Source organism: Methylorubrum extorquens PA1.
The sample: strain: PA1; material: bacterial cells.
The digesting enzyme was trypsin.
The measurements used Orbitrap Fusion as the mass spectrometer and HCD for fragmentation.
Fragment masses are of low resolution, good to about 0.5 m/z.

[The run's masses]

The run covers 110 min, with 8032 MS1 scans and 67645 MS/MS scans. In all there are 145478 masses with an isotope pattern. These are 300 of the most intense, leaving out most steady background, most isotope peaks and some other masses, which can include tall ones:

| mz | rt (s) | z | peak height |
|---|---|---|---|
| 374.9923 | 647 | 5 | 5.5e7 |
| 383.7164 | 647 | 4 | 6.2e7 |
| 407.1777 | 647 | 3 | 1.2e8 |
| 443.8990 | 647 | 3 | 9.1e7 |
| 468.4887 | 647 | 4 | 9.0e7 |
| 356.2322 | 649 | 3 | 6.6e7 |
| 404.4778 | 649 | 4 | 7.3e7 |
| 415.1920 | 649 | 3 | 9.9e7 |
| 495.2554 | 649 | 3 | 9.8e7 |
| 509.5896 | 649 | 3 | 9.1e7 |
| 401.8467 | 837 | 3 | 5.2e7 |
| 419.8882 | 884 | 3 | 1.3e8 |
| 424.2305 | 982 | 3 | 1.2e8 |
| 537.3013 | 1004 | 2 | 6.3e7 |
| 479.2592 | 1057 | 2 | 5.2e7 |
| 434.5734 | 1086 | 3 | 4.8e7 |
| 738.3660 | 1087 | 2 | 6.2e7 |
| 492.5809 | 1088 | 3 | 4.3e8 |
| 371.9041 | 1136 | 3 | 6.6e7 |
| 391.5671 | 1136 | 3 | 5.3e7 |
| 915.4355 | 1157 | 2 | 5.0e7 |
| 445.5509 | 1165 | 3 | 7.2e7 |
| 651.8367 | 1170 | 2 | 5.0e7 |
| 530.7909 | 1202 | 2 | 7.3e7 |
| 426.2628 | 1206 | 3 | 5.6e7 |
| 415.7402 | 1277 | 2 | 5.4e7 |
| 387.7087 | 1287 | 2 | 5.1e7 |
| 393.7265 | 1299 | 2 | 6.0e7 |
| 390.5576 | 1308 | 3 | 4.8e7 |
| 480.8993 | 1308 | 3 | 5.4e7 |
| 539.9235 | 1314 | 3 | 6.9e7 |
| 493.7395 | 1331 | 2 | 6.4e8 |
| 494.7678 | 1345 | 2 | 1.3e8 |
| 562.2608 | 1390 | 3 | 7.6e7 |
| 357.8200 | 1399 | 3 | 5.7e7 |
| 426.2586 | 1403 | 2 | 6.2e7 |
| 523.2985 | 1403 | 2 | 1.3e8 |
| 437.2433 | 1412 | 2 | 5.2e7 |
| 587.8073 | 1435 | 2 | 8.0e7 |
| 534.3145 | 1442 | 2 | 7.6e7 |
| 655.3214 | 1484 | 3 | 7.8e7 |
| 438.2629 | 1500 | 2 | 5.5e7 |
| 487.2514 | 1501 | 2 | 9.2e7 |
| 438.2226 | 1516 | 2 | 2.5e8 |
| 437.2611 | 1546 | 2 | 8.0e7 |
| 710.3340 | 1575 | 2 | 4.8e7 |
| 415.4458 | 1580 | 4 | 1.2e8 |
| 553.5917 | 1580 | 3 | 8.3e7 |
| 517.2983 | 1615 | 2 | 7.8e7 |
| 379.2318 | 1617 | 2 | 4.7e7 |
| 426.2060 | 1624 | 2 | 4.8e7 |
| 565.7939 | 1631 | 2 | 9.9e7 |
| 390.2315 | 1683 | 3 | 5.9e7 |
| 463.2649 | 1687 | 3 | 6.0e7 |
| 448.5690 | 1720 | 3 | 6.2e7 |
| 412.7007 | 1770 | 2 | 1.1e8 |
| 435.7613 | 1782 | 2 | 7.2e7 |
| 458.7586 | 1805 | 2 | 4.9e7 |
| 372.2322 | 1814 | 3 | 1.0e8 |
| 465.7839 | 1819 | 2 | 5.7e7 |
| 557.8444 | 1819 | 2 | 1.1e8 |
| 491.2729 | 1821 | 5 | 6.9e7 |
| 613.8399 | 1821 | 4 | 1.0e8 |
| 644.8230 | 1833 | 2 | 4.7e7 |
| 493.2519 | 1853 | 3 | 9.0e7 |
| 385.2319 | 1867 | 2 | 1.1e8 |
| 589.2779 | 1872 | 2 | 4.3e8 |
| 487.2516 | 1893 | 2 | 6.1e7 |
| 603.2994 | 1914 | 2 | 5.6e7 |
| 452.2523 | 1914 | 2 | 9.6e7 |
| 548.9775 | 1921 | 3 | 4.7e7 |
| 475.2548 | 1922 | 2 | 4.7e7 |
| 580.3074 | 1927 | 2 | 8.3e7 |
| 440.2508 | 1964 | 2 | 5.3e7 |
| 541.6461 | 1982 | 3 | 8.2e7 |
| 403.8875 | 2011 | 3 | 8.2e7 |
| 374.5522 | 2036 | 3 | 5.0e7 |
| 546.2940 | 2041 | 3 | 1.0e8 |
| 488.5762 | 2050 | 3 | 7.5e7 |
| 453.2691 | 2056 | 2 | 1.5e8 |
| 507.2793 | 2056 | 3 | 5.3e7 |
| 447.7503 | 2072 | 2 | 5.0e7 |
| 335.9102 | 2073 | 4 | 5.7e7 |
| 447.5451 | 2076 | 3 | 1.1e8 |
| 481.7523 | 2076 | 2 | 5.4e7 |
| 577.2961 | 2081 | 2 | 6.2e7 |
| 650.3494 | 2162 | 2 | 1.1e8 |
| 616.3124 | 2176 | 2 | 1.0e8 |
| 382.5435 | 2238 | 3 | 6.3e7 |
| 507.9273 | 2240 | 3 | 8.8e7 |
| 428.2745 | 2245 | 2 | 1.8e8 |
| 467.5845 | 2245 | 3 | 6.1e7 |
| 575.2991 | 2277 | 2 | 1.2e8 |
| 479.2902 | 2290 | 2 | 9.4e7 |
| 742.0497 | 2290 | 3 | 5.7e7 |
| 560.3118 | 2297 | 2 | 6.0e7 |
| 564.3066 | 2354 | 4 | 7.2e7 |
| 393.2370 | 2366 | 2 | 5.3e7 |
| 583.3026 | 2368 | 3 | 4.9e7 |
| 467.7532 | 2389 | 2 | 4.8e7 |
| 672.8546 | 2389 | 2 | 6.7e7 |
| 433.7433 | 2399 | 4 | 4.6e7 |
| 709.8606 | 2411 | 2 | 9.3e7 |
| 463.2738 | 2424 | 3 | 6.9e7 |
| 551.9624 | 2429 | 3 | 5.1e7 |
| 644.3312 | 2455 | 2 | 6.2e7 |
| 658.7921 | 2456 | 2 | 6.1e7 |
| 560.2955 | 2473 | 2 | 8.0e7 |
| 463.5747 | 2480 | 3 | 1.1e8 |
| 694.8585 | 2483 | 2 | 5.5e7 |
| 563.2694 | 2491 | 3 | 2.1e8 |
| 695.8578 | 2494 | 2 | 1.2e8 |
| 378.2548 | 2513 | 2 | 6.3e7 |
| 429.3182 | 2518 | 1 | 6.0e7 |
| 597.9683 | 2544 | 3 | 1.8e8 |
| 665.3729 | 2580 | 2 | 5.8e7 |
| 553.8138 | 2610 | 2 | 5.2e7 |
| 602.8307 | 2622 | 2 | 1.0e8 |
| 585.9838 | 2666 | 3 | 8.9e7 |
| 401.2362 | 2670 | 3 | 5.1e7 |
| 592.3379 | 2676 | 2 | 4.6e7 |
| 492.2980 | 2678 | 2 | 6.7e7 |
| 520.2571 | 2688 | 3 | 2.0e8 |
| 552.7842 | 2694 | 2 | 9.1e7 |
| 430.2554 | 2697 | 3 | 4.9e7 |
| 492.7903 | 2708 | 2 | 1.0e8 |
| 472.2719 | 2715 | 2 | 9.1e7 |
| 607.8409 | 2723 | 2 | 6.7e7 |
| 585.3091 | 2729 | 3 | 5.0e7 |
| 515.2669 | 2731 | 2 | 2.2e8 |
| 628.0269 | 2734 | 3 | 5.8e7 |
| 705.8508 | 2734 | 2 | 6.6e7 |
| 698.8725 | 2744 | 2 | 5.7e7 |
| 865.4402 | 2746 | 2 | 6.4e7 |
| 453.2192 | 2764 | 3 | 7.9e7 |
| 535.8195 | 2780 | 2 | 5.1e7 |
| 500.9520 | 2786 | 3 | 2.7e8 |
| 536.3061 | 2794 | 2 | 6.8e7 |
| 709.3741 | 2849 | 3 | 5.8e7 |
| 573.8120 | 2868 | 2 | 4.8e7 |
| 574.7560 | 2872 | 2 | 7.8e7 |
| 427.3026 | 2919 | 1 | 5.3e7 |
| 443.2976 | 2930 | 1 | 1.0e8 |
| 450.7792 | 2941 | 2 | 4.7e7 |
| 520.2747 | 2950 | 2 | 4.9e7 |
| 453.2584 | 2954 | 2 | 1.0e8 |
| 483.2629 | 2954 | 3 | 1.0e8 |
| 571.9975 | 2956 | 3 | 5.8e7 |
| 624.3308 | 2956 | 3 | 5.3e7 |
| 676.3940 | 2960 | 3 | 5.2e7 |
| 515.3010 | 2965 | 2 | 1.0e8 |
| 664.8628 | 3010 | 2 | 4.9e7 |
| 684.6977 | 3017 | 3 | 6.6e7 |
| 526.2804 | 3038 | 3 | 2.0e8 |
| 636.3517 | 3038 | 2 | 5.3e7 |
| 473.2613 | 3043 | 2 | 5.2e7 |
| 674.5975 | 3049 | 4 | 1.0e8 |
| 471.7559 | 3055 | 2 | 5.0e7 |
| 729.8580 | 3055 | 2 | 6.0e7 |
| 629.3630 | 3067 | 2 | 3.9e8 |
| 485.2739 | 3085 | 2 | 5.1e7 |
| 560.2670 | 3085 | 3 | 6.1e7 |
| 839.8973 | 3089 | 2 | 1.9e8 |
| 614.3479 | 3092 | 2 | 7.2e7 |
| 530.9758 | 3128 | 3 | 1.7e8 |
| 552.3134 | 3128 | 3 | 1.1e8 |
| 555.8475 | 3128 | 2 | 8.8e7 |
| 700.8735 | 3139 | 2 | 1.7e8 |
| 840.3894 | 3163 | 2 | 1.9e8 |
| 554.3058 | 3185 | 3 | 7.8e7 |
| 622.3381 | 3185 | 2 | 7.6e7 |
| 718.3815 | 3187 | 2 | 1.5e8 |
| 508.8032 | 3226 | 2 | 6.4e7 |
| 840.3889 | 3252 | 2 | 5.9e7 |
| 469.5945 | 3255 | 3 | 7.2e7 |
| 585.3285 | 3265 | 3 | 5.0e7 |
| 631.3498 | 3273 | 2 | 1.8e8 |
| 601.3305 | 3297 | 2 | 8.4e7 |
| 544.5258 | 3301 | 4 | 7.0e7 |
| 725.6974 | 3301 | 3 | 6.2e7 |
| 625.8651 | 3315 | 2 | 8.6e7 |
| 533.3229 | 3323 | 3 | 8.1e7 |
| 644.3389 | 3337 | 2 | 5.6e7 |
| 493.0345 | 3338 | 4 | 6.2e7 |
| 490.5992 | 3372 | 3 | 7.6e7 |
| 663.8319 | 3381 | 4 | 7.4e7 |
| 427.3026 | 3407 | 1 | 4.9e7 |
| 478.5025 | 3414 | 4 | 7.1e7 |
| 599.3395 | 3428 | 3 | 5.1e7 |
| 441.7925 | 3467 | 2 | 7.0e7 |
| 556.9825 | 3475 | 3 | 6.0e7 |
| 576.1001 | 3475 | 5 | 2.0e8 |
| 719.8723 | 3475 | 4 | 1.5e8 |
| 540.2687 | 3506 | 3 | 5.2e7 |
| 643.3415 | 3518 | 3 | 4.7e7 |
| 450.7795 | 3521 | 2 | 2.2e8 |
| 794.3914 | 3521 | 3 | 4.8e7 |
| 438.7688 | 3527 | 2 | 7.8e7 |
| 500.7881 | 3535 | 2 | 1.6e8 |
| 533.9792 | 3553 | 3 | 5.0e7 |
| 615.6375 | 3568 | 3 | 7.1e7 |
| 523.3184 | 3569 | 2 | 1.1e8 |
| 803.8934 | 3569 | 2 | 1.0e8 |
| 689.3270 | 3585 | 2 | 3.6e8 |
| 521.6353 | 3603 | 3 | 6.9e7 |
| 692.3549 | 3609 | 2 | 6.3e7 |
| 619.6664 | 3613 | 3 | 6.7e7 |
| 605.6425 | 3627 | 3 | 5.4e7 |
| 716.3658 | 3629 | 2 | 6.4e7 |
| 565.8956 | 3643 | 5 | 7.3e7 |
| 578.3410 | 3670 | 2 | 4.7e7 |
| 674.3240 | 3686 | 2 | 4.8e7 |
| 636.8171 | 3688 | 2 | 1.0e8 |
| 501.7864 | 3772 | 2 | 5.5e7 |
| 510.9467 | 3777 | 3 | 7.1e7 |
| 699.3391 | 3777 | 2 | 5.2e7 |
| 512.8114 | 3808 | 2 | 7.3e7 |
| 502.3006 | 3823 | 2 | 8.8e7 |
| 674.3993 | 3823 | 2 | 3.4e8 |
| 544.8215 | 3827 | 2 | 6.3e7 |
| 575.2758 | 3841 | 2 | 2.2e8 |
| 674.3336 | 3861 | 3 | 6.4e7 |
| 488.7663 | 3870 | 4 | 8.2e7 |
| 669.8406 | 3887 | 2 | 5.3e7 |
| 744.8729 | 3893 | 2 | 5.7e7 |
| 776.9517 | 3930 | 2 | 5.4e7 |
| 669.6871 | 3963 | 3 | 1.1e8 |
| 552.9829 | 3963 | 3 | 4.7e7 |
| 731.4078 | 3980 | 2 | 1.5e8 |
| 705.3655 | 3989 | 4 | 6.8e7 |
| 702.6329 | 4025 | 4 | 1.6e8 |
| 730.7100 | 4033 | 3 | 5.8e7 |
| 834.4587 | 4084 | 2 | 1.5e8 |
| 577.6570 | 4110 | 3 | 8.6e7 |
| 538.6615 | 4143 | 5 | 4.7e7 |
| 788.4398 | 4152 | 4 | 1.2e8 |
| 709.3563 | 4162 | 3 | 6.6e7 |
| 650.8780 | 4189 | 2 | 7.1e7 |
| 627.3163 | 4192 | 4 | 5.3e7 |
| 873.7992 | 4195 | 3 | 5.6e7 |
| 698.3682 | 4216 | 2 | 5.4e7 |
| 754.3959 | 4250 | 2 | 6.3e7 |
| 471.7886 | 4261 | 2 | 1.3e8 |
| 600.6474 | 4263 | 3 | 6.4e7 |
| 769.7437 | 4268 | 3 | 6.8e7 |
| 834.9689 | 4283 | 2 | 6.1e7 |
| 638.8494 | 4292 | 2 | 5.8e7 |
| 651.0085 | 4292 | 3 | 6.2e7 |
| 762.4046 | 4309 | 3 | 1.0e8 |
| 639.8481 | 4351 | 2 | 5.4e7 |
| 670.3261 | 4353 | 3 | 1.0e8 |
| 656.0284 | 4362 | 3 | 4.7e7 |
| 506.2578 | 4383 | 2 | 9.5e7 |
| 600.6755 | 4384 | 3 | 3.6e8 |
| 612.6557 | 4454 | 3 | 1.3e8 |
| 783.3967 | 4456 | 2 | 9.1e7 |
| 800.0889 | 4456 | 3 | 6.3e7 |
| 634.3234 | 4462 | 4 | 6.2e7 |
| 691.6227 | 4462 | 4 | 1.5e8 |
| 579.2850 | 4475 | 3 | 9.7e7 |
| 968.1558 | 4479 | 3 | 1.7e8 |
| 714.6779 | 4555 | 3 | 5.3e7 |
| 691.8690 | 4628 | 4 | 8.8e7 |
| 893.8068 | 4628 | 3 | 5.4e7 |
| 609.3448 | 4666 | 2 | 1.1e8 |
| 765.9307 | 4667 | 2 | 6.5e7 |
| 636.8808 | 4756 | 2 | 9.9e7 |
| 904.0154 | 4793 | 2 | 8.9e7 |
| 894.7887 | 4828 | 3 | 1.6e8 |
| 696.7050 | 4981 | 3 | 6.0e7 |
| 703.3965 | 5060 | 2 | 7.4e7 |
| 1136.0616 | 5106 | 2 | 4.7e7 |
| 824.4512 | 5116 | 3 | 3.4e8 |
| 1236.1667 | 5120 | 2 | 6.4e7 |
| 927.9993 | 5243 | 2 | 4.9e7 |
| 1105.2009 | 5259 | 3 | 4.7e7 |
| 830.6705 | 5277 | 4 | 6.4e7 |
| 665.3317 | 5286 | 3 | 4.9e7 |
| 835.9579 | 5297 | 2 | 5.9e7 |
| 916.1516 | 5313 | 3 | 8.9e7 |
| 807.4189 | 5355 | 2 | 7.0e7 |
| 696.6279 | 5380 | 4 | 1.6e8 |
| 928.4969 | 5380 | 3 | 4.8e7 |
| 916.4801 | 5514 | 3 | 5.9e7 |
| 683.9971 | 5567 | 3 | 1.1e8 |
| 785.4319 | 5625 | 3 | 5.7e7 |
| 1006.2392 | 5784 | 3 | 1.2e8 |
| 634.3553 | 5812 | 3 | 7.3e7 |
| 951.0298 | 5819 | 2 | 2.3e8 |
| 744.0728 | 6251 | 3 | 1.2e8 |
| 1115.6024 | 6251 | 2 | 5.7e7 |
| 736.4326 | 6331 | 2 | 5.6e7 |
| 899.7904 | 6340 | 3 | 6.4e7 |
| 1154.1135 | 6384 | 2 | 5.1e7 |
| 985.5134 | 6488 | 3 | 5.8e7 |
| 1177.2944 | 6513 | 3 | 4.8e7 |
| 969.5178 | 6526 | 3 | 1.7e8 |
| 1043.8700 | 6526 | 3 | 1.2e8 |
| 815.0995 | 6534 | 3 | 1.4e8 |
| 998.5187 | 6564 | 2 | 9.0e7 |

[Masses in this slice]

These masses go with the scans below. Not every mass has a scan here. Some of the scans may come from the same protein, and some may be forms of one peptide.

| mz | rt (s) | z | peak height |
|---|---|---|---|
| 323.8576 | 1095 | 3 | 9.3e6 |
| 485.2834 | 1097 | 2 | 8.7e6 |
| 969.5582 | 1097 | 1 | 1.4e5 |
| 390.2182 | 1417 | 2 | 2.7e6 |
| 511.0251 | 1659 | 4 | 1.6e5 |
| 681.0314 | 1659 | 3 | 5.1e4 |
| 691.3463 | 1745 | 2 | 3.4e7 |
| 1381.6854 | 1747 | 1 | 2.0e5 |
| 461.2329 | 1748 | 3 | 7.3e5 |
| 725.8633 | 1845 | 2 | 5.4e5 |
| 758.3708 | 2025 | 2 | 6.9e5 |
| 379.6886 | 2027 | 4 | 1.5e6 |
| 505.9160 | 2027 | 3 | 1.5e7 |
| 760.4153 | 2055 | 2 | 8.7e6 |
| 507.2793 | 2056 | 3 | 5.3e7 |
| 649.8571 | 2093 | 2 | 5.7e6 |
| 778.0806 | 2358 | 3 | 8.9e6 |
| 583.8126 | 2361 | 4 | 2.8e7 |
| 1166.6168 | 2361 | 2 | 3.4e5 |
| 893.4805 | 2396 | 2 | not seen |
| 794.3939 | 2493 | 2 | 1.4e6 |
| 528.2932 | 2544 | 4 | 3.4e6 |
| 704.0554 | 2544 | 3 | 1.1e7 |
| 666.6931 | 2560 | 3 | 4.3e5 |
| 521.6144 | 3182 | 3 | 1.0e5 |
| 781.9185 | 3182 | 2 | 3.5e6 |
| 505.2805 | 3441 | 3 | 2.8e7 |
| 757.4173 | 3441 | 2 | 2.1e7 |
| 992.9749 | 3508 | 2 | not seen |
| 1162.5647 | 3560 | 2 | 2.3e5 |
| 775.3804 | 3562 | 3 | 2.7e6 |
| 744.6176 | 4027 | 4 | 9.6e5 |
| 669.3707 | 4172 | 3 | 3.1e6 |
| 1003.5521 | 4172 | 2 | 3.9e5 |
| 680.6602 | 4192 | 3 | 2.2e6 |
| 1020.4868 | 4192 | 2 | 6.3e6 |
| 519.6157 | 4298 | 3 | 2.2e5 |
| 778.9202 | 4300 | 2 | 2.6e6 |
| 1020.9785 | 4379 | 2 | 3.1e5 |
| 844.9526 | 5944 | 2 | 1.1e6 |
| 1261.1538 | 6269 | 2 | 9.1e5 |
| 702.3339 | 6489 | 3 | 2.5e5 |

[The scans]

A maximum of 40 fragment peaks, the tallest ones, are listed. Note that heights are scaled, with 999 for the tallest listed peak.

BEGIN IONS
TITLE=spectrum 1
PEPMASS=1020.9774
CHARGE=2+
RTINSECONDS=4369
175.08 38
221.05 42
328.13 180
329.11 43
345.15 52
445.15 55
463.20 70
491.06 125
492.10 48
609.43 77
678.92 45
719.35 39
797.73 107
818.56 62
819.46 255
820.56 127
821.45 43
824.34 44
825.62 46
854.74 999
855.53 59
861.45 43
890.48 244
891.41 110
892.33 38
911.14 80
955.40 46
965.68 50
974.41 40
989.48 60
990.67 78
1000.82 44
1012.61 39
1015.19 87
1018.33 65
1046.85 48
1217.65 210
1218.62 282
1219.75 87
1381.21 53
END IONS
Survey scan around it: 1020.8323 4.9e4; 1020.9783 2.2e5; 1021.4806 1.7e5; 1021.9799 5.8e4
Proposed peptide: YGLPN(deam)DYPMVAPNYAAQR
Certainty: moderate, 80%
Source protein: MucR family transcriptional regulator (BK022_02285, A0A1S1PA01, Methylorubrum extorquens), if the peptide is right
Peak assignments:
y(15) 2+: 854.74
y(7): 819.46
y(8): 890.48
y(11): 1217.65
y(7) isotope: 820.56
y(8) isotope: 891.41
y(16) 2+: 911.14
y(11) 2+: 609.43
y(9): 989.48
y(4): 445.15
b(7): 824.34
b(2): 221.05
y(1): 175.08

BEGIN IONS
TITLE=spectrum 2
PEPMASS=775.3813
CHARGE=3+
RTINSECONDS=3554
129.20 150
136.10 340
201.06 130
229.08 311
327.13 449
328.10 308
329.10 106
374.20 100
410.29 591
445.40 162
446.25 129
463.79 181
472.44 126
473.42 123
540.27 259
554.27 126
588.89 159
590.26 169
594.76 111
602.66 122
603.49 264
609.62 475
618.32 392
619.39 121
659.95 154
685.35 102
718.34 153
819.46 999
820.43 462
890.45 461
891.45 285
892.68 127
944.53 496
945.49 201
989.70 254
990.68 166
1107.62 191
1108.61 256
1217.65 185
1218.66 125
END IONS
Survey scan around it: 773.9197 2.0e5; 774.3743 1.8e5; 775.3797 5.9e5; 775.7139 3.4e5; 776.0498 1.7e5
Proposed peptide: QRYGLPNDYPMVAPNYAAQR
Certainty: strong, 90%
Source protein: MucR family transcriptional regulator (BK022_02285, A0A1S1PA01, Methylorubrum extorquens)
Peak assignments:
y(7): 819.46
y(7) 2+: 410.29
b(8): 944.53
y(11) 2+: 609.62
y(7) isotope: 820.43
y(8): 890.45
b(5): 618.32
Y immonium: 136.10
y(8) isotope: 891.45
y(9): 989.70
b(8) isotope: 945.49
b(9): 1107.62
y(11): 1217.65
y(9) isotope: 990.68
y(4): 445.40
b(12) 2+: 718.34
b(9) 2+: 554.27
y(11) isotope: 1218.66
b(10) 2+: 602.66
b(5) isotope: 619.39
y(3): 374.20

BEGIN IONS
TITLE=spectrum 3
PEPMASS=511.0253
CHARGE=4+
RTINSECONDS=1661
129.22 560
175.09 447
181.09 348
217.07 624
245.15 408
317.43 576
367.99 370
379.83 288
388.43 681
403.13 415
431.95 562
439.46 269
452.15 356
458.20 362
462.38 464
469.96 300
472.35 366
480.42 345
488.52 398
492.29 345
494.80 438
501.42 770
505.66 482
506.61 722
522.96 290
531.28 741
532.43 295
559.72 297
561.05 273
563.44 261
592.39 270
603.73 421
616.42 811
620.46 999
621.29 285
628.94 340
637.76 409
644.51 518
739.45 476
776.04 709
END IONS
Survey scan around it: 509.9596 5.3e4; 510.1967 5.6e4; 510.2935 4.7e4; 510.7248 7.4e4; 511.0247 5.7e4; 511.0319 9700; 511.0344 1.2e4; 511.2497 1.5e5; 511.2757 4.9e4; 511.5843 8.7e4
Proposed peptide: SARHPIISVTGSSGAGTTSVR
Certainty: strong, 90%
Source protein: Phosphoribulokinase (prk, A0A2N9AWS9, Methylorubrum extorquens)
Peak assignments:
y(6): 620.46
precursor-H2O 4+: 506.61
b(7) 2+: 388.43
b(8) 2+ or b(13) 3+: 431.95
y(4): 462.38
y(1): 175.09
b(12) 3+: 403.13
b(10)-H2O 2+: 522.96
y(6) isotope: 621.29
y(5): 563.44

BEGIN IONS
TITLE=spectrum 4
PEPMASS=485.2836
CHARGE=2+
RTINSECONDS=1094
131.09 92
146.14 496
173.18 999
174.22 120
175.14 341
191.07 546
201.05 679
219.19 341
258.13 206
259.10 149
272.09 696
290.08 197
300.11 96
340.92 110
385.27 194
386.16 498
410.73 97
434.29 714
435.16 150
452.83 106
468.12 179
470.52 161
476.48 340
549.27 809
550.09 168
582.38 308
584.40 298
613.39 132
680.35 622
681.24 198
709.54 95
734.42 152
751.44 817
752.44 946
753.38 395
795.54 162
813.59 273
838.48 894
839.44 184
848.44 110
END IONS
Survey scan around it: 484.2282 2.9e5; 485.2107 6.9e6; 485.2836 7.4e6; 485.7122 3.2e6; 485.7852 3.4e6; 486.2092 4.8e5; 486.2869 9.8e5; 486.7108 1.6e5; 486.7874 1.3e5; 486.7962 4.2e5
Proposed peptide: SIGLGRPGGR
Certainty: very strong, 99%
Source protein: MucR family transcriptional regulator (BK022_02285, A0A1S1PA01, Methylorubrum extorquens)
Peak assignments:
a(2): 173.18
y(5) 2+ or y(3)-NH3: 272.09
b(2): 201.05
y(4): 386.16
y(1): 175.14
precursor-H2O 2+: 476.48
b(6): 584.40
b(3): 258.13
y(8) 2+: 385.27
b(9): 795.54
y(6) 2+: 300.11

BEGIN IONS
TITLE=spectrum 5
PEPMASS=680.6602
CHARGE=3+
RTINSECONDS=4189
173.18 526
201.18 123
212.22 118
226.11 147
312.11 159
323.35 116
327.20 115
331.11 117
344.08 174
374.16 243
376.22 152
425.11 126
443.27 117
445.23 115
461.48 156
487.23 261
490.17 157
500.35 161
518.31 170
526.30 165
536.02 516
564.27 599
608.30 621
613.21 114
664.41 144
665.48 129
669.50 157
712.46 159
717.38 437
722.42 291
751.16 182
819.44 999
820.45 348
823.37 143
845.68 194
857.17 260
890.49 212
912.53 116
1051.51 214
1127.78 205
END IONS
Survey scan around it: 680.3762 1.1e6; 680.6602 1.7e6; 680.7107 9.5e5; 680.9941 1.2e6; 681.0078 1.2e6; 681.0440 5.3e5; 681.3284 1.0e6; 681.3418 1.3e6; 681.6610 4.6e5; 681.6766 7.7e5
Relative to scan 2, the neutral mass is about 284.16 Da lighter. The peaks in common include scan 2's y(3), y(4), y(7) and y(8). Moved by the same mass: that scan's b(9) to 823.37 (b(7) here).
Proposed peptide: YGLPNDYPMVAPNYAAQR
Certainty: strong, 90%
Source protein: MucR family transcriptional regulator (BK022_02285, A0A1S1PA01, Methylorubrum extorquens)
Peak assignments:
y(7): 819.44
y(5): 608.30
y(7) isotope: 820.45
y(6): 722.42
y(3): 374.16
b(9): 1051.51
y(8): 890.49
b(9) 2+: 526.30
b(7): 823.37
y(4): 445.23

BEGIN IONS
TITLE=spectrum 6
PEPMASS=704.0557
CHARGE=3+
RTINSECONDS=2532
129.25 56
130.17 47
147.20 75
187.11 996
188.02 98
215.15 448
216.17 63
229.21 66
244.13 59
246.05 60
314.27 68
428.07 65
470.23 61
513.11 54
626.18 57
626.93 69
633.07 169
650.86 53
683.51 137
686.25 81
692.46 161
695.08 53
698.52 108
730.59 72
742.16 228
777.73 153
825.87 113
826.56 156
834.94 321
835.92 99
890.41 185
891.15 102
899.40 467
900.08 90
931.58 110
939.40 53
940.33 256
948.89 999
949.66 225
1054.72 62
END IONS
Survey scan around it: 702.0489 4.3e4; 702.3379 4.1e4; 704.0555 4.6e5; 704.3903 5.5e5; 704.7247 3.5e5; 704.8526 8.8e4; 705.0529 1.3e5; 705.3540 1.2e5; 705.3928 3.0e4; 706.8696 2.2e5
Proposed peptide: TIVENAVNSKDHTTLVAAVK
Certainty: very strong, 99%
Source protein: Fasciclin domain-containing protein (KEC54_20450, A0AAX3WFJ7, Methylorubrum extorquens)
Peak assignments:
y(18) 2+: 948.89
a(2): 187.11
y(17) 2+: 899.40
b(2): 215.15
y(16) 2+: 834.94
y(14) 2+: 742.16
y(17)-H2O 2+ or y(17)-NH3 2+: 890.41
y(18) 3+: 633.07
y(13) 2+: 692.46
y(15) 2+: 777.73
y(7)-H2O or y(13)-H2O 2+: 683.51
y(16)-H2O 2+ or y(16)-NH3 2+: 825.87
y(1): 147.20
b(3): 314.27
y(2)-NH3: 229.21
y(10): 1054.72
y(2): 246.05
y(5) 2+: 244.13
y(1)-H2O: 129.25

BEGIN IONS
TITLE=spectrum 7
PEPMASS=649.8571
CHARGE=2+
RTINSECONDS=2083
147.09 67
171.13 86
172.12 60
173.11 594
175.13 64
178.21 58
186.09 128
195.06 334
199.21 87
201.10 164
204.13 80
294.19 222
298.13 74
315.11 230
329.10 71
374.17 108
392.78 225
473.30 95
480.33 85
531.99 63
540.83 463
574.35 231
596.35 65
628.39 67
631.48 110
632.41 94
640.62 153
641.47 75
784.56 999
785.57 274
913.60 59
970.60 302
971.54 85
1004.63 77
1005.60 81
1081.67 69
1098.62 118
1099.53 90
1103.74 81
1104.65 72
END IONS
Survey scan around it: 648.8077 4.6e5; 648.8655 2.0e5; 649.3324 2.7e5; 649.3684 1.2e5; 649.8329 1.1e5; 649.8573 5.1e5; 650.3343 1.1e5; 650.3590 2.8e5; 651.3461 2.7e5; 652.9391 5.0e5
Proposed peptide: TVQGEPLTVQAR
Certainty: very strong, 99%
Source protein: Fasciclin domain-containing protein (KEC54_20450, A0AAX3WFJ7, Methylorubrum extorquens)
Peak assignments:
y(7): 784.56
a(2): 173.11
y(10)-H2O 2+: 540.83
y(9): 970.60
y(7) isotope: 785.57
y(5): 574.35
y(7) 2+: 392.78
b(2): 201.10
precursor-H2O 2+: 640.62
y(10): 1098.62
y(3): 374.17
y(4): 473.30
y(10) isotope: 1099.53
y(9) isotope: 971.54
b(3): 329.10
y(10)-NH3: 1081.67
y(1): 175.13
y(8): 913.60

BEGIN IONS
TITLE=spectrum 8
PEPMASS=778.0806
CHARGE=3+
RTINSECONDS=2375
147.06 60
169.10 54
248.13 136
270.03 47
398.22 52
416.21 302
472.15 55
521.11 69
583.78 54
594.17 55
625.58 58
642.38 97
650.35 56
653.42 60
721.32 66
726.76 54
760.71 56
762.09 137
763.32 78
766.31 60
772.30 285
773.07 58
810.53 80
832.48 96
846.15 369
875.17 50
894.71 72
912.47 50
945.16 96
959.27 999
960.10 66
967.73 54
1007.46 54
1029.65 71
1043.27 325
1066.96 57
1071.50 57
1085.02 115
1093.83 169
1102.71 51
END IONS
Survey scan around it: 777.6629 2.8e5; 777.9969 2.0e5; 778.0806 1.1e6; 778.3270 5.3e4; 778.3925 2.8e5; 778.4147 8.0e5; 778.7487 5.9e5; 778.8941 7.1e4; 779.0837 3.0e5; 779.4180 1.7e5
Proposed peptide: SIGLGRPGGRIEEEAPAPEPATK
Certainty: very strong, 99%
Source protein: MucR family transcriptional regulator (BK022_02285, A0A1S1PA01, Methylorubrum extorquens)
Peak assignments:
b(19) 2+: 959.27
b(17) 2+: 846.15
b(21) 2+: 1043.27
y(4): 416.21
precursor-H2O 3+: 772.30
b(22) 2+: 1093.83
b(15) 2+: 762.09
y(2): 248.13
b(22)-NH3 2+ or b(22)-H2O 2+: 1085.02
y(6): 642.38
b(16) 2+ or y(8): 810.53
b(18) 2+: 894.71
b(8)-NH3: 721.32
y(1): 147.06
b(20) 2+: 1007.46
y(17) 2+: 875.17

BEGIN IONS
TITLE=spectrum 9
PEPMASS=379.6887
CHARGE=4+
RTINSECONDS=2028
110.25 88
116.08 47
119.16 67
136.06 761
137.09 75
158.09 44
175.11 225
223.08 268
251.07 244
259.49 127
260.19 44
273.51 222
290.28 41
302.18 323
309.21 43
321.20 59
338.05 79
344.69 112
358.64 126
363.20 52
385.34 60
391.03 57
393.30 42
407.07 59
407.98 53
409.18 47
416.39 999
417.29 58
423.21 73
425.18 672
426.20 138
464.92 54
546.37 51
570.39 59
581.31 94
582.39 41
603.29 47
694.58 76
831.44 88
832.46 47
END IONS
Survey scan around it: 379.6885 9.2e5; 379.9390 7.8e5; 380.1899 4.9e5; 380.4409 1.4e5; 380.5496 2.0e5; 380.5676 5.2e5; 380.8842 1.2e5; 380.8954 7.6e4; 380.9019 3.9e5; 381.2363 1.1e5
Proposed peptide: HLGTHGLDPYSYR
Certainty: very strong, 99%
Source protein: MucR family transcriptional regulator (BK022_02285, A0A1S1PA01, Methylorubrum extorquens)
Peak assignments:
b(8) 2+: 416.39
Y immonium: 136.06
y(3): 425.18
b(6) 2+: 302.18
a(2): 223.08
b(2): 251.07
y(1): 175.11
b(5) 2+: 273.51
y(3) isotope: 426.20
b(7) 2+: 358.64
b(8): 831.44
y(2): 338.05
y(2)-NH3: 321.20
b(9) 2+: 464.92
b(8) isotope: 832.46
b(6): 603.29
y(1)-NH3: 158.09
b(3)-H2O: 290.28

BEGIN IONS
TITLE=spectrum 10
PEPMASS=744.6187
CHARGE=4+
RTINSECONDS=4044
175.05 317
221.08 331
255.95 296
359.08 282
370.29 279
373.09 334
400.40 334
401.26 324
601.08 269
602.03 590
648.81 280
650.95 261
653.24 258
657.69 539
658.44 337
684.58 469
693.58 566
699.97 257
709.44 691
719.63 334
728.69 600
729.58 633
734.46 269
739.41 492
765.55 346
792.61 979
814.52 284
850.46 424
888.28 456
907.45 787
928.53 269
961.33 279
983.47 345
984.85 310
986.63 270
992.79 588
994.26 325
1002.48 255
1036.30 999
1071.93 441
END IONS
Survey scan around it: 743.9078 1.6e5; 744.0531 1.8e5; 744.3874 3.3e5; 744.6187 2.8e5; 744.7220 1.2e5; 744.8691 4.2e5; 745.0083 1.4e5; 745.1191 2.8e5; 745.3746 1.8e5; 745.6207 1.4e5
Proposed peptide: unknown

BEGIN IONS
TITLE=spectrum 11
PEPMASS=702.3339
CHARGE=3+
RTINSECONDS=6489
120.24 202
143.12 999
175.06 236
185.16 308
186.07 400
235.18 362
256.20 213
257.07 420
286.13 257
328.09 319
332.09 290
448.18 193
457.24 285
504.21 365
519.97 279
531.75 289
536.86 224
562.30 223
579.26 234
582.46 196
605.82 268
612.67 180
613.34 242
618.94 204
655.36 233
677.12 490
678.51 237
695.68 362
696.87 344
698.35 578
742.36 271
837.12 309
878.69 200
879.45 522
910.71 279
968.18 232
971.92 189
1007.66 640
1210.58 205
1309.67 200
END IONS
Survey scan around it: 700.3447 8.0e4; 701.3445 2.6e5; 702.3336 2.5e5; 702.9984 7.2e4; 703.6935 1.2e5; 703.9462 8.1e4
Proposed peptide: GIDFSYLVSMIHDSFMSR
Certainty: very strong, 99%
Source protein: Phosphoribulokinase (prk, A0A2N9AWS9, Methylorubrum extorquens)
Peak assignments:
a(2): 143.12
y(7): 879.45
y(14) 2+: 837.12
y(15) 2+: 910.71
y(6): 742.36
y(10) 2+: 605.82
b(3): 286.13
y(1): 175.06
y(11) 2+ or a(6): 655.36
y(16) 2+: 968.18
y(9) 2+: 562.30
y(10): 1210.58
F immonium: 120.24
y(11): 1309.67
b(8) 2+: 448.18

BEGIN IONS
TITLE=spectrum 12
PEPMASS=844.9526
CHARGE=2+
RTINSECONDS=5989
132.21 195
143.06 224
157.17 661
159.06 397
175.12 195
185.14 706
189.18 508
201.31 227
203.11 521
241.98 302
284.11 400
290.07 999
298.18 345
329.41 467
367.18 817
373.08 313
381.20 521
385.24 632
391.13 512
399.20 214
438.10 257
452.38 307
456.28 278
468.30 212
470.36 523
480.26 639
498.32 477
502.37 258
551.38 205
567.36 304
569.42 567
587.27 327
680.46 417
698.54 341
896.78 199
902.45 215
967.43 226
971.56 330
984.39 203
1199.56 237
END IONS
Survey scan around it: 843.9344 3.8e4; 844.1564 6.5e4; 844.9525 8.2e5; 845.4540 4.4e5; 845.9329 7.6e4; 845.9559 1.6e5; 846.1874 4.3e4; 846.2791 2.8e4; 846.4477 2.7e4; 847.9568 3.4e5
Proposed peptide: AIVTLAEGDTIDVTTGL
Certainty: very strong, 99%
Source protein: Large ribosomal subunit protein uL23 (rplW, A9W4Q3, Methylorubrum extorquens)
Peak assignments:
y(3): 290.07
b(4)-H2O: 367.18
b(2): 185.14
a(2): 157.17
b(5)-H2O: 480.26
b(4): 385.24
b(6): 569.42
a(5): 470.36
y(4): 391.13
y(2): 189.18
b(5): 498.32
b(7)-H2O: 680.46
b(3): 284.11
b(7): 698.54
b(10): 971.56
b(12): 1199.56
b(6)-H2O: 551.38
y(1): 132.21

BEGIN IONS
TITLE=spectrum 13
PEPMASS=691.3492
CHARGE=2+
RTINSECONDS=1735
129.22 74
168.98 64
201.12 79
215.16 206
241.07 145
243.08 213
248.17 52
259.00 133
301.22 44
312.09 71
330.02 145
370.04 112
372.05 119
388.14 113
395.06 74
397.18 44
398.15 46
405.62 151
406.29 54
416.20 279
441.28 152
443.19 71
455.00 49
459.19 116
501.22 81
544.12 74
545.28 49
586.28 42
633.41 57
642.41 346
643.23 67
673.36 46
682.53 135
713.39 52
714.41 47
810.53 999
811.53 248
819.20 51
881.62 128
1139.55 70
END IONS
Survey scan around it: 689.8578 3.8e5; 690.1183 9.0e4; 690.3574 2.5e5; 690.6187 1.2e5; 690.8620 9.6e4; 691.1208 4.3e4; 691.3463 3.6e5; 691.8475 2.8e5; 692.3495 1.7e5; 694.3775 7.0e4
Relative to scan 8, the neutral mass is about 950.54 Da lighter. Recurring here: scan 8's y(2), y(4) and y(6).
Proposed peptide: IEEEAPAPEPATK
Certainty: very strong, 99%
Source protein: MucR family transcriptional regulator (BK022_02285, A0A1S1PA01, Methylorubrum extorquens)
Peak assignments:
y(8): 810.53
y(6): 642.41
y(4): 416.20
y(8) isotope: 811.53
b(2): 243.08
a(2): 215.16
y(9) 2+: 441.28
y(8) 2+: 405.62
precursor-H2O 2+: 682.53
y(9): 881.62
b(3): 372.05
b(4): 501.22
a(5): 544.12
y(1)-H2O: 129.22
y(11): 1139.55
y(6) isotope: 643.23
y(2): 248.17
y(7): 713.39
b(8)-H2O: 819.20
y(4)-H2O: 398.15
y(3)-H2O: 301.22

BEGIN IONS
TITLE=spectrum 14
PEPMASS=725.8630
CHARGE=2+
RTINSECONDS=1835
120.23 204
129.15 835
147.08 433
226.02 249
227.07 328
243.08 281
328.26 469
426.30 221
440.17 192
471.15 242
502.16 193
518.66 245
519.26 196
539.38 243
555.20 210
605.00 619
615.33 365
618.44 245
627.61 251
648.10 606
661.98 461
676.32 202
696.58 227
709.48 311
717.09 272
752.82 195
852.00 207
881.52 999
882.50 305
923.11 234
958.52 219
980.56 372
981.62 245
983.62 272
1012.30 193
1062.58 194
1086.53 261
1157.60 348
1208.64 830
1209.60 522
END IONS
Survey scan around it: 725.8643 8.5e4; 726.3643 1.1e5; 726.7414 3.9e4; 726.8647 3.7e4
Proposed peptide: KNPMVGGAPMYASK
Certainty: very strong, 99%
Source protein: Fasciclin domain-containing protein (KEC54_20450, A0AAX3WFJ7, Methylorubrum extorquens)
Peak assignments:
y(9): 881.52
y(1)-H2O: 129.15
y(12): 1208.64
y(12) 2+: 605.00
y(12) isotope: 1209.60
y(13) 2+: 661.98
y(1): 147.08
y(10): 980.56
y(9) isotope: 882.50
b(2): 243.08
precursor-H2O 2+: 717.09
b(10): 983.62
b(6): 627.61
b(2)-NH3: 226.02
y(10) isotope: 981.62
b(4): 471.15
y(6): 696.58

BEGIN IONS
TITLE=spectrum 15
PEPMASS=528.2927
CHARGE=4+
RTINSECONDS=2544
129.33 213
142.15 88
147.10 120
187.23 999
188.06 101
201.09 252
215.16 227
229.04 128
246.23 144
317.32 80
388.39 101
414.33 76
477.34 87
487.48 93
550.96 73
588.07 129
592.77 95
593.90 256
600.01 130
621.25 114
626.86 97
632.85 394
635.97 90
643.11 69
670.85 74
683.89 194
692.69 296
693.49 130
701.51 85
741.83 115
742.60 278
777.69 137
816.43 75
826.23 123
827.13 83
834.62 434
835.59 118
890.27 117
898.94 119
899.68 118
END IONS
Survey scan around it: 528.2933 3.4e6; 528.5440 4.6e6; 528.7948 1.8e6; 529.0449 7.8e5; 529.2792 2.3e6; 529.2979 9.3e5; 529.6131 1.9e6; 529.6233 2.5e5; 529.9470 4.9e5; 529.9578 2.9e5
Same neutral mass as scan 6, in a different charge state and at about the same time. The peaks in common include that scan's y(1), y(2), y(13) 2+, y(14) 2+, y(15) 2+, y(16) 2+, y(17) 2+ and y(18) 3+.
Proposed peptide: TIVENAVNSKDHTTLVAAVK
Certainty: very strong, 99%
Source protein: Fasciclin domain-containing protein (KEC54_20450, A0AAX3WFJ7, Methylorubrum extorquens)
Peak assignments:
a(2): 187.23
y(16) 2+: 834.62
y(18) 3+: 632.85
y(13) 2+: 692.69
b(2): 215.16
y(2): 246.23
y(15) 2+: 777.69
y(17) 3+: 600.01
y(1): 147.10
y(17) 2+: 898.94
y(14) 2+: 741.83
y(4): 388.39
y(5): 487.48
y(7): 701.51
y(3): 317.32
y(19) 3+: 670.85

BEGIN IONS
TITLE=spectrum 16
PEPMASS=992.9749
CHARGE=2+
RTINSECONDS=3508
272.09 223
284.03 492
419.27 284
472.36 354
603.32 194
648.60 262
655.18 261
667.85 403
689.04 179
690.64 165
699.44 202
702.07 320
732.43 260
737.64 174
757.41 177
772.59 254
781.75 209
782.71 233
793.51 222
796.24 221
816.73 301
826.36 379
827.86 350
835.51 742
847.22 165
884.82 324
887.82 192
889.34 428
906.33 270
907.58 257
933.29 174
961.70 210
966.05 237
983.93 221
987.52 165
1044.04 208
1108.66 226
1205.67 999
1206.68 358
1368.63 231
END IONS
Proposed peptide: YGLPADYPTTAPNYSAQR
Certainty: strong, 90%
Source protein: a variant or close relative of MucR family transcriptional regulator (BK022_02285, A0A1S1PA01, Methylorubrum extorquens)
Peak assignments:
y(11): 1205.67
y(7): 835.51
y(15) 2+: 826.36
y(11) isotope: 1206.68
y(8): 906.33
y(12): 1368.63
y(10): 1108.66
precursor-H2O 2+: 983.93
y(11) 2+: 603.32

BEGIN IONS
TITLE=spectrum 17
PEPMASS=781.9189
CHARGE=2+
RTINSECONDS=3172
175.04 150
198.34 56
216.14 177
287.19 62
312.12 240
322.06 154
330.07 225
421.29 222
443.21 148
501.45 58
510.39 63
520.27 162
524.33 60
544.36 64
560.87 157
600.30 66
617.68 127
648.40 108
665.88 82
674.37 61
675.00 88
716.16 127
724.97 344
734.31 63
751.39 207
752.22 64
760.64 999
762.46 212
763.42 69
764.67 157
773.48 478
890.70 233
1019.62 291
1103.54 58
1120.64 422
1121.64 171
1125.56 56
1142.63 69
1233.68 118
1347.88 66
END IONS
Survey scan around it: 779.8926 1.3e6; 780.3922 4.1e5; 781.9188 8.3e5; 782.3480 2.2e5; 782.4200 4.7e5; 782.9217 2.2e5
Proposed peptide: (carb)-ATNLTEQNKVVFR
Certainty: strong, 85%
Source protein: Large ribosomal subunit protein uL23 (rplW, A9W4Q3, Methylorubrum extorquens)
Peak assignments:
y(9): 1120.64
y(12) 2+: 724.97
y(8): 1019.62
b(3)-H2O: 312.12
y(7): 890.70
b(3): 330.07
y(3): 421.29
y(6): 762.46
b(2): 216.14
y(9) isotope: 1121.64
y(4): 520.27
y(9) 2+: 560.87
y(2): 322.06
y(1): 175.04
b(4): 443.21
y(10) 2+: 617.68
y(10): 1233.68
y(5): 648.40
b(10): 1142.63
y(6) isotope: 763.42
y(11): 1347.88
b(5): 544.36
y(8) 2+: 510.39
y(11) 2+: 674.37
y(9)-NH3: 1103.54
y(8)-H2O 2+: 501.45
b(10)-NH3: 1125.56

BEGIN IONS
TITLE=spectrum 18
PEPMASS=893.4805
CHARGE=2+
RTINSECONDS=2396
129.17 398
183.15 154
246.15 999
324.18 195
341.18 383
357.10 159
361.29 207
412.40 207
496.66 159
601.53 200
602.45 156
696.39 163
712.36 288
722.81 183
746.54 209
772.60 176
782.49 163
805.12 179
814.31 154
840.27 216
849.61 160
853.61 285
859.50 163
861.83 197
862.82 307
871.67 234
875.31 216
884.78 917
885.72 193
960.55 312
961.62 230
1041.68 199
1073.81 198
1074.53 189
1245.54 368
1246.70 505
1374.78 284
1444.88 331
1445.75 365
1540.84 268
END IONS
Proposed peptide: KLVAQGDLTQEQLDAR as its M+1 isotope
Certainty: strong, 90%
Source protein: 2-oxoglutarate dehydrogenase E1 component (KEC54_09435, A0AAX3WMK6, Methylorubrum extorquens)
Peak assignments:
y(2): 246.15
b(3): 341.18
y(11): 1245.54
y(13) isotope: 1445.75
y(13): 1444.88
y(8): 960.55
b(7): 712.36
y(8) isotope: 961.62
y(3): 361.29
b(4): 412.40
y(9): 1073.81
b(3)-NH3: 324.18
y(13) 2+: 722.81
y(14) 2+: 772.60
y(7): 859.50

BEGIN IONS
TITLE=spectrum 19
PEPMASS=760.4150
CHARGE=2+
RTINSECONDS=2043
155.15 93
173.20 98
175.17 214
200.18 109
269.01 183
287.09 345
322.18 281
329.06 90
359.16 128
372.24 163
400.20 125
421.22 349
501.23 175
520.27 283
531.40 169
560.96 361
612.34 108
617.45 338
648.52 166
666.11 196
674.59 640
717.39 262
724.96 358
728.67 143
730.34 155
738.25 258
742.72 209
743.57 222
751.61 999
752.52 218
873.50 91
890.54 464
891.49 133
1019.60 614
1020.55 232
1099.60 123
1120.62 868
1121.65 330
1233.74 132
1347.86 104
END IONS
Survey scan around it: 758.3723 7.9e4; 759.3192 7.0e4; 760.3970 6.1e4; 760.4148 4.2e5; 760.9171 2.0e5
Compared with scan 17, the neutral mass is about 43.01 Da lighter. Shared peaks include scan 17's y(8), y(9), y(9) 2+, y(10), y(10) 2+, y(11), y(11) 2+ and y(12) 2+. Moved by the same mass: that scan's b(2) to 173.20, b(3) to 287.09, b(4) to 400.20, b(5) to 501.23, b(10) to 1099.60.
Proposed peptide: ATNLTEQNKVVFR
Certainty: very strong, 99%
Source protein: Large ribosomal subunit protein uL23 (rplW, A9W4Q3, Methylorubrum extorquens)
Peak assignments:
precursor-H2O 2+: 751.61
y(9): 1120.62
y(11) 2+: 674.59
y(8): 1019.60
y(7): 890.54
y(9) 2+: 560.96
y(12) 2+: 724.96
y(3): 421.22
b(3): 287.09
y(10) 2+: 617.45
y(9) isotope: 1121.65
y(4): 520.27
y(2): 322.18
y(8) isotope: 1020.55
y(1): 175.17
b(3)-H2O: 269.01
b(5): 501.23
y(5): 648.52
a(4): 372.24
a(7): 730.34
y(7) isotope: 891.49
y(10): 1233.74
b(4): 400.20
b(10): 1099.60
b(6)-H2O: 612.34
y(11): 1347.86
b(2): 173.20
b(2)-H2O: 155.15
y(7)-NH3: 873.50

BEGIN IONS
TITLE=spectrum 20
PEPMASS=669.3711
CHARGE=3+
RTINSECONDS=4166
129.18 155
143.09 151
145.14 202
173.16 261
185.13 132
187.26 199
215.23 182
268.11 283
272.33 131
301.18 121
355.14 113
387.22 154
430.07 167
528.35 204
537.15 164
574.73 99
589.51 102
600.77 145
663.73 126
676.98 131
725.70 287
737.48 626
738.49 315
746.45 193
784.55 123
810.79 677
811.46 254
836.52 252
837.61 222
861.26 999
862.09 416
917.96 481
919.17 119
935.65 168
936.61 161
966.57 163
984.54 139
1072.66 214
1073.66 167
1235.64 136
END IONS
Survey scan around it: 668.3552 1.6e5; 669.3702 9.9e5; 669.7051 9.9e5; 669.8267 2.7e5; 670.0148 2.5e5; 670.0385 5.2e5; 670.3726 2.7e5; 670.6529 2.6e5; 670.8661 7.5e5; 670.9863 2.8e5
Proposed peptide: ATLTGILTYHVVPGTYTAK
Certainty: very strong, 99%
Source protein: Fasciclin domain-containing protein (KEC54_20450, A0AAX3WFJ7, Methylorubrum extorquens)
Peak assignments:
y(16) 2+: 861.26
y(15) 2+: 810.79
y(7): 737.48
y(17) 2+: 917.96
y(7) isotope: 738.49
y(13) 2+: 725.70
b(2): 173.16
y(8): 836.52
y(10): 1072.66
a(2): 145.14
y(9): 935.65
y(10) isotope: 1073.66
y(10) 2+: 537.15
y(1)-H2O: 129.18
b(4): 387.22
y(11): 1235.64
precursor-H2O 3+: 663.73
y(3)-H2O: 301.18
y(16) 3+: 574.73

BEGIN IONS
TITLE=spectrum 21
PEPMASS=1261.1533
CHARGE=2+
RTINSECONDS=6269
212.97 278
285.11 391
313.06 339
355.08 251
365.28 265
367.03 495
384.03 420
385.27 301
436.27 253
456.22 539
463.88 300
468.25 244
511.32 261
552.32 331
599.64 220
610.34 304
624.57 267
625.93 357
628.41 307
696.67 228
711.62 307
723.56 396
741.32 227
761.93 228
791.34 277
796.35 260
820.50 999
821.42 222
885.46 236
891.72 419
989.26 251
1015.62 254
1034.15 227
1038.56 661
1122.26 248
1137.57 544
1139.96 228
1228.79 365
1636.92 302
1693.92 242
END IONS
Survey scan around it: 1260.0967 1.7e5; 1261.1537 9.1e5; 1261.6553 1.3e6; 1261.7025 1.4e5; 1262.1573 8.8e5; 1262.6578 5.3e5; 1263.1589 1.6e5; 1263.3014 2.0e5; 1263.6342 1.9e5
Proposed peptide: AAGLVDTLSGPGPFTVFAPTDAAFAK
Certainty: strong, 90%
Source protein: Fasciclin domain-containing protein (KEC54_20450, A0AAX3WFJ7, Methylorubrum extorquens)
Peak assignments:
y(8): 820.50
y(10): 1038.56
y(11): 1137.57
y(7) or b(8)-H2O: 723.56
b(4): 313.06
b(7): 628.41
b(7)-H2O: 610.34
y(16): 1636.92
y(3): 365.28
y(4): 436.27
y(20)-H2O 2+: 989.26
y(17): 1693.92
b(10): 885.46
y(8) isotope: 821.42

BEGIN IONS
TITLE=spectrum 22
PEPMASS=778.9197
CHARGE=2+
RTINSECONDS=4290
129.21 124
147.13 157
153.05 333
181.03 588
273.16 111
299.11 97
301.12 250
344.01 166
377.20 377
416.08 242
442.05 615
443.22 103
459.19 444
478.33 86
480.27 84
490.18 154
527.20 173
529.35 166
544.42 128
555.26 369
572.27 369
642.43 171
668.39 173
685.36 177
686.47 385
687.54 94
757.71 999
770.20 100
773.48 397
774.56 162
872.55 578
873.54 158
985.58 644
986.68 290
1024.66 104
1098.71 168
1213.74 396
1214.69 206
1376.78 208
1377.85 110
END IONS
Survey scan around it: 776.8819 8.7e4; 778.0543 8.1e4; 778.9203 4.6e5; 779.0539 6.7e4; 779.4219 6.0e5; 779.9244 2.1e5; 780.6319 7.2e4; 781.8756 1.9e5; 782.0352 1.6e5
Proposed peptide: (carb)-HYDIIVSPVITEK
Certainty: strong, 90%
Source protein: Large ribosomal subunit protein uL23 (rplW, A9W4Q3, Methylorubrum extorquens)
Peak assignments:
y(9): 985.58
b(1): 181.03
y(8): 872.55
b(3): 459.19
y(7): 773.48
y(11): 1213.74
y(6): 686.47
y(3): 377.20
b(4): 572.27
a(1): 153.05
y(9) isotope: 986.68
y(12): 1376.78
y(11) isotope: 1214.69
b(5): 685.36
y(6)-H2O: 668.39
y(10): 1098.71
b(2) or y(6) 2+: 344.01
y(7) isotope: 774.56
y(8) isotope: 873.54
y(1): 147.13
y(4): 490.18
a(4): 544.42
y(1)-H2O: 129.21
y(12) isotope: 1377.85
precursor-H2O 2+: 770.20
y(6) isotope: 687.54

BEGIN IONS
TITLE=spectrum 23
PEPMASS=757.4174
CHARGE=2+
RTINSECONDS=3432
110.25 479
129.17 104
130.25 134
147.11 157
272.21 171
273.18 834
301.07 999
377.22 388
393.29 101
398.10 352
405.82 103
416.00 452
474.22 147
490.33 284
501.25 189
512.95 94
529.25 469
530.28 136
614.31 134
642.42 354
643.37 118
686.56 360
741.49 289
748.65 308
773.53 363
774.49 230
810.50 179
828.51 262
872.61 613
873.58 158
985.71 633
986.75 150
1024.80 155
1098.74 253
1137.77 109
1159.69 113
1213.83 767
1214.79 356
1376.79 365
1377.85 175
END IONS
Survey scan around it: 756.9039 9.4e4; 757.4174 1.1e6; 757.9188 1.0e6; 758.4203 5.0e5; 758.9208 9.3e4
Relative to scan 22, the neutral mass is about 43.00 Da lighter. Shared peaks include that scan's y(4), y(6), y(7), y(8), y(9), y(10), y(11) and y(12). Moved by the same mass: scan 22's b(4) to 529.25, b(5) to 642.42.
Proposed peptide: HYDIIVSPVITEK
Certainty: very strong, 99%
Source protein: Large ribosomal subunit protein uL23 (rplW, A9W4Q3, Methylorubrum extorquens)
Peak assignments:
b(2): 301.07
a(2): 273.18
y(11): 1213.83
y(9): 985.71
y(8): 872.61
b(4): 529.25
y(3): 377.22
y(12): 1376.79
y(7): 773.53
y(6): 686.56
y(11) isotope: 1214.79
b(5): 642.42
precursor-H2O 2+: 748.65
b(6): 741.49
y(4): 490.33
b(7): 828.51
y(10): 1098.74
y(7) isotope: 774.49
a(4): 501.25
b(7)-H2O: 810.50
y(12) isotope: 1377.85
y(8) isotope: 873.58
y(1): 147.11
b(9): 1024.80
y(9) isotope: 986.75
b(4) isotope: 530.28
y(1)-NH3: 130.25
a(5): 614.31
b(5) isotope: 643.37
b(10): 1137.77
y(1)-H2O: 129.17
b(7)-H2O 2+: 405.82
b(9) 2+: 512.95

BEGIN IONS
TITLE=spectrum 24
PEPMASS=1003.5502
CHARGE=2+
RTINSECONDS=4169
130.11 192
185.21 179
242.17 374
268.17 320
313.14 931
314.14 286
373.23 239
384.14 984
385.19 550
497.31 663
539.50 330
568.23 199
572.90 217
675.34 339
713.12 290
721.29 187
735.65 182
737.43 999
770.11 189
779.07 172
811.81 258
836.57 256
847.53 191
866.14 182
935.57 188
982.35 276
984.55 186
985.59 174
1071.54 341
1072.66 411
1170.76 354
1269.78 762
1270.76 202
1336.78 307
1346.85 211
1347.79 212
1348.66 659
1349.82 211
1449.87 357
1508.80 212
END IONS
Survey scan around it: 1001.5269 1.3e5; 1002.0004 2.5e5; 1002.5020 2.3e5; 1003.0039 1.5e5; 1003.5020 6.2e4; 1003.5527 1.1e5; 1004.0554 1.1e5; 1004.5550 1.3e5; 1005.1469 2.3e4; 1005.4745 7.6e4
The same neutral mass as scan 20, in a different charge state and at about the same time. Recurring here: that scan's y(7), y(8), y(9) and y(10).
Proposed peptide: ATLTGILTYHVVPGTYTAK
Certainty: strong, 90%
Source protein: Fasciclin domain-containing protein (KEC54_20450, A0AAX3WFJ7, Methylorubrum extorquens)
Peak assignments:
y(7): 737.43
b(12): 1269.78
y(10): 1072.66
y(13): 1449.87
b(11): 1170.76
b(10): 1071.54
b(3)-H2O: 268.17
y(12): 1336.78
y(8): 836.57
b(12) isotope: 1270.76
y(1)-NH3: 130.11
y(9): 935.57

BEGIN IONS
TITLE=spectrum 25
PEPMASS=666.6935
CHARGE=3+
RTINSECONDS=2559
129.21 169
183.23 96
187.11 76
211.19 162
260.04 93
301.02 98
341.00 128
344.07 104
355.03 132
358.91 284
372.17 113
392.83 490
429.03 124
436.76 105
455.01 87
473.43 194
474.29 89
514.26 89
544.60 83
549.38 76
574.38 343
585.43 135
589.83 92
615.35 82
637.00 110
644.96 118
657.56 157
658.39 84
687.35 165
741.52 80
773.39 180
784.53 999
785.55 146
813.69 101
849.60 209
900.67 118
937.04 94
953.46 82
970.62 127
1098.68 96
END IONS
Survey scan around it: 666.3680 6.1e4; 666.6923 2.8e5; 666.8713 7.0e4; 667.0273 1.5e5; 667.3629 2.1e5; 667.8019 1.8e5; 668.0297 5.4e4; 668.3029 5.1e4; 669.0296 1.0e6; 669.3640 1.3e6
Against scan 7, the neutral mass is about 699.36 Da heavier. The peaks in common include that scan's y(4), y(5), y(7), y(7) 2+, y(9) and y(10). Shifted by that mass: scan 7's b(2) to 900.67 (b(10) here).
Proposed peptide: GGGEASLKTVQGEPLTVQAR
Certainty: strong, 90%
Source protein: Fasciclin domain-containing protein (KEC54_20450, A0AAX3WFJ7, Methylorubrum extorquens)
Peak assignments:
y(7): 784.53
y(7) 2+: 392.83
y(5): 574.38
y(16) 2+: 849.60
y(4): 473.43
a(9): 773.39
y(6): 687.35
y(7) isotope: 785.55
y(9): 970.62
b(10): 900.67
b(5): 372.17
b(4): 301.02
y(10): 1098.68
y(14) 3+: 514.26
y(9)-NH3: 953.46

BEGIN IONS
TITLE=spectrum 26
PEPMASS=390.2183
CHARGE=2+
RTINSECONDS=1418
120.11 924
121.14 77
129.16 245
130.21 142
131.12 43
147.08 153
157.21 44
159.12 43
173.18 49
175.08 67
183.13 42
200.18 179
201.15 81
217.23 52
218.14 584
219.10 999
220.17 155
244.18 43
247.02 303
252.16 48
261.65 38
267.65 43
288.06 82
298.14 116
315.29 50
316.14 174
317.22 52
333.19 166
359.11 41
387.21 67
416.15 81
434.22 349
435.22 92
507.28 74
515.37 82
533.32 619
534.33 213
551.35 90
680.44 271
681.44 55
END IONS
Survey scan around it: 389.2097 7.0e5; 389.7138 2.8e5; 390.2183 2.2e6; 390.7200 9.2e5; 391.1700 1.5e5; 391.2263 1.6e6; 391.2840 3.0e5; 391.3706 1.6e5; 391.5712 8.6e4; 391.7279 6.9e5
Proposed peptide: VFVTDAK
Certainty: very strong, 99%
Source protein: Fasciclin domain-containing protein (KEC54_20450, A0AAX3WFJ7, Methylorubrum extorquens)
Peak assignments:
a(2): 219.10
F immonium: 120.11
y(5): 533.32
y(2): 218.14
y(4): 434.22
b(2): 247.02
y(6): 680.44
y(1)-H2O: 129.16
y(5) isotope: 534.33
y(2)-H2O: 200.18
y(3)-NH3: 316.14
y(3): 333.19
y(1): 147.08
y(4) isotope: 435.22
y(5)-H2O: 515.37
y(4)-H2O: 416.15
y(6) isotope: 681.44

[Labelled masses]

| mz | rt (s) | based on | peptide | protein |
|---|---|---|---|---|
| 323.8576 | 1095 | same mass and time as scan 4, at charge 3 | SIGLGRPGGR | MucR family transcriptional regulator (A0A1S1PA01) |
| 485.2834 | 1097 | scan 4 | SIGLGRPGGR | MucR family transcriptional regulator (A0A1S1PA01) |
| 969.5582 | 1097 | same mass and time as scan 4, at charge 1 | SIGLGRPGGR | MucR family transcriptional regulator (A0A1S1PA01) |
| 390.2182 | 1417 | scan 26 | VFVTDAK | Fasciclin domain-containing protein (A0AAX3WFJ7) |
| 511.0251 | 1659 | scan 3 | SARHPIISVTGSSGAGTTSVR | prk |
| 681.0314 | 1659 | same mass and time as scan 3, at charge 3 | SARHPIISVTGSSGAGTTSVR | prk |
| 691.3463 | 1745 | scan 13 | IEEEAPAPEPATK | MucR family transcriptional regulator (A0A1S1PA01) |
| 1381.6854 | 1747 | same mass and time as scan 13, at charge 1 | IEEEAPAPEPATK | MucR family transcriptional regulator (A0A1S1PA01) |
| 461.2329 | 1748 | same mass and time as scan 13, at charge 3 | IEEEAPAPEPATK | MucR family transcriptional regulator (A0A1S1PA01) |
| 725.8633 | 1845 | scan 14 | KNPMVGGAPMYASK | Fasciclin domain-containing protein (A0AAX3WFJ7) |
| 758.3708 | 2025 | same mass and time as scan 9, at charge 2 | HLGTHGLDPYSYR | MucR family transcriptional regulator (A0A1S1PA01) |
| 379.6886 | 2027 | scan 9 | HLGTHGLDPYSYR | MucR family transcriptional regulator (A0A1S1PA01) |
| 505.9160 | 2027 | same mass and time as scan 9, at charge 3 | HLGTHGLDPYSYR | MucR family transcriptional regulator (A0A1S1PA01) |
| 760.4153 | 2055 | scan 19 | ATNLTEQNKVVFR | rplW |
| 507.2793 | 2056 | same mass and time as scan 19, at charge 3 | ATNLTEQNKVVFR | rplW |
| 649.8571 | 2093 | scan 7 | TVQGEPLTVQAR | Fasciclin domain-containing protein (A0AAX3WFJ7) |
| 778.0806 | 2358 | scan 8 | SIGLGRPGGRIEEEAPAPEPATK | MucR family transcriptional regulator (A0A1S1PA01) |
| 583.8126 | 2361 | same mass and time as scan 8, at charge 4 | SIGLGRPGGRIEEEAPAPEPATK | MucR family transcriptional regulator (A0A1S1PA01) |
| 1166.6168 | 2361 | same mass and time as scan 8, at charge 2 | SIGLGRPGGRIEEEAPAPEPATK | MucR family transcriptional regulator (A0A1S1PA01) |
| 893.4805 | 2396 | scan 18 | KLVAQGDLTQEQLDAR as its M+1 isotope | 2-oxoglutarate dehydrogenase E1 component (A0AAX3WMK6) |
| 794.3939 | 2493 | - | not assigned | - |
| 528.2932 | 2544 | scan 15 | TIVENAVNSKDHTTLVAAVK | Fasciclin domain-containing protein (A0AAX3WFJ7) |
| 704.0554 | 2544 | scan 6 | TIVENAVNSKDHTTLVAAVK | Fasciclin domain-containing protein (A0AAX3WFJ7) |
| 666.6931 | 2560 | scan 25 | GGGEASLKTVQGEPLTVQAR | Fasciclin domain-containing protein (A0AAX3WFJ7) |
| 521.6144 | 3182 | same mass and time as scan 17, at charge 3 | (carb)-ATNLTEQNKVVFR | rplW |
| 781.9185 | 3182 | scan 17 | (carb)-ATNLTEQNKVVFR | rplW |
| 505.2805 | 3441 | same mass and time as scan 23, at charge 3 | HYDIIVSPVITEK | rplW |
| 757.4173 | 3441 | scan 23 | HYDIIVSPVITEK | rplW |
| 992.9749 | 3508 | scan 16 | YGLPADYPTTAPNYSAQR | a variant or close relative of MucR family transcriptional regulator (A0A1S1PA01) |
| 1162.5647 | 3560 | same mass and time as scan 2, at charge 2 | QRYGLPNDYPMVAPNYAAQR | MucR family transcriptional regulator (A0A1S1PA01) |
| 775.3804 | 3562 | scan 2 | QRYGLPNDYPMVAPNYAAQR | MucR family transcriptional regulator (A0A1S1PA01) |
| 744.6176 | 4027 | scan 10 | not assigned | - |
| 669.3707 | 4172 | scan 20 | ATLTGILTYHVVPGTYTAK | Fasciclin domain-containing protein (A0AAX3WFJ7) |
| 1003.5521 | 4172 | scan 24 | ATLTGILTYHVVPGTYTAK | Fasciclin domain-containing protein (A0AAX3WFJ7) |
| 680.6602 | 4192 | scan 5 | YGLPNDYPMVAPNYAAQR | MucR family transcriptional regulator (A0A1S1PA01) |
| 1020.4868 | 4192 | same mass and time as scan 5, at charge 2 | YGLPNDYPMVAPNYAAQR | MucR family transcriptional regulator (A0A1S1PA01) |
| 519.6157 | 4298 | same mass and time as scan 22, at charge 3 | (carb)-HYDIIVSPVITEK | rplW |
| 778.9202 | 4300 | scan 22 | (carb)-HYDIIVSPVITEK | rplW |
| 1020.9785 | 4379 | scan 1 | YGLPN(deam)DYPMVAPNYAAQR (uncertain) | MucR family transcriptional regulator (A0A1S1PA01), if the peptide is right |
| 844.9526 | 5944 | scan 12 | AIVTLAEGDTIDVTTGL | rplW |
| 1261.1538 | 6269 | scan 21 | AAGLVDTLSGPGPFTVFAPTDAAFAK | Fasciclin domain-containing protein (A0AAX3WFJ7) |
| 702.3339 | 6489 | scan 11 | GIDFSYLVSMIHDSFMSR | prk |

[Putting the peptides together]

- Scans 2, 4, 5, 8, 9, 13 and 16: 7 peptides of MucR family transcriptional regulator (BK022_02285, A0A1S1PA01, Methylorubrum extorquens) or of its close relatives. Scan 1 may belong here too.
- Scans 3 and 11: 2 peptides of Phosphoribulokinase (prk, A0A2N9AWS9, Methylorubrum extorquens). These scans cover residues 2-22 and 235-252 of its 286 residues.
- Scans 6, 7, 14, 15, 20, 21, 24, 25 and 26: 7 peptides of Fasciclin domain-containing protein (KEC54_20450, A0AAX3WFJ7, Methylorubrum extorquens). These scans cover residues 32-91, 107-125, 134-153 and 157-163 of its 190 residues.
- Scans 12, 17, 19, 22 and 23: 3 peptides of Large ribosomal subunit protein uL23 (rplW, A9W4Q3, Methylorubrum extorquens). These scans cover residues 7-32 and 82-98 of its 98 residues.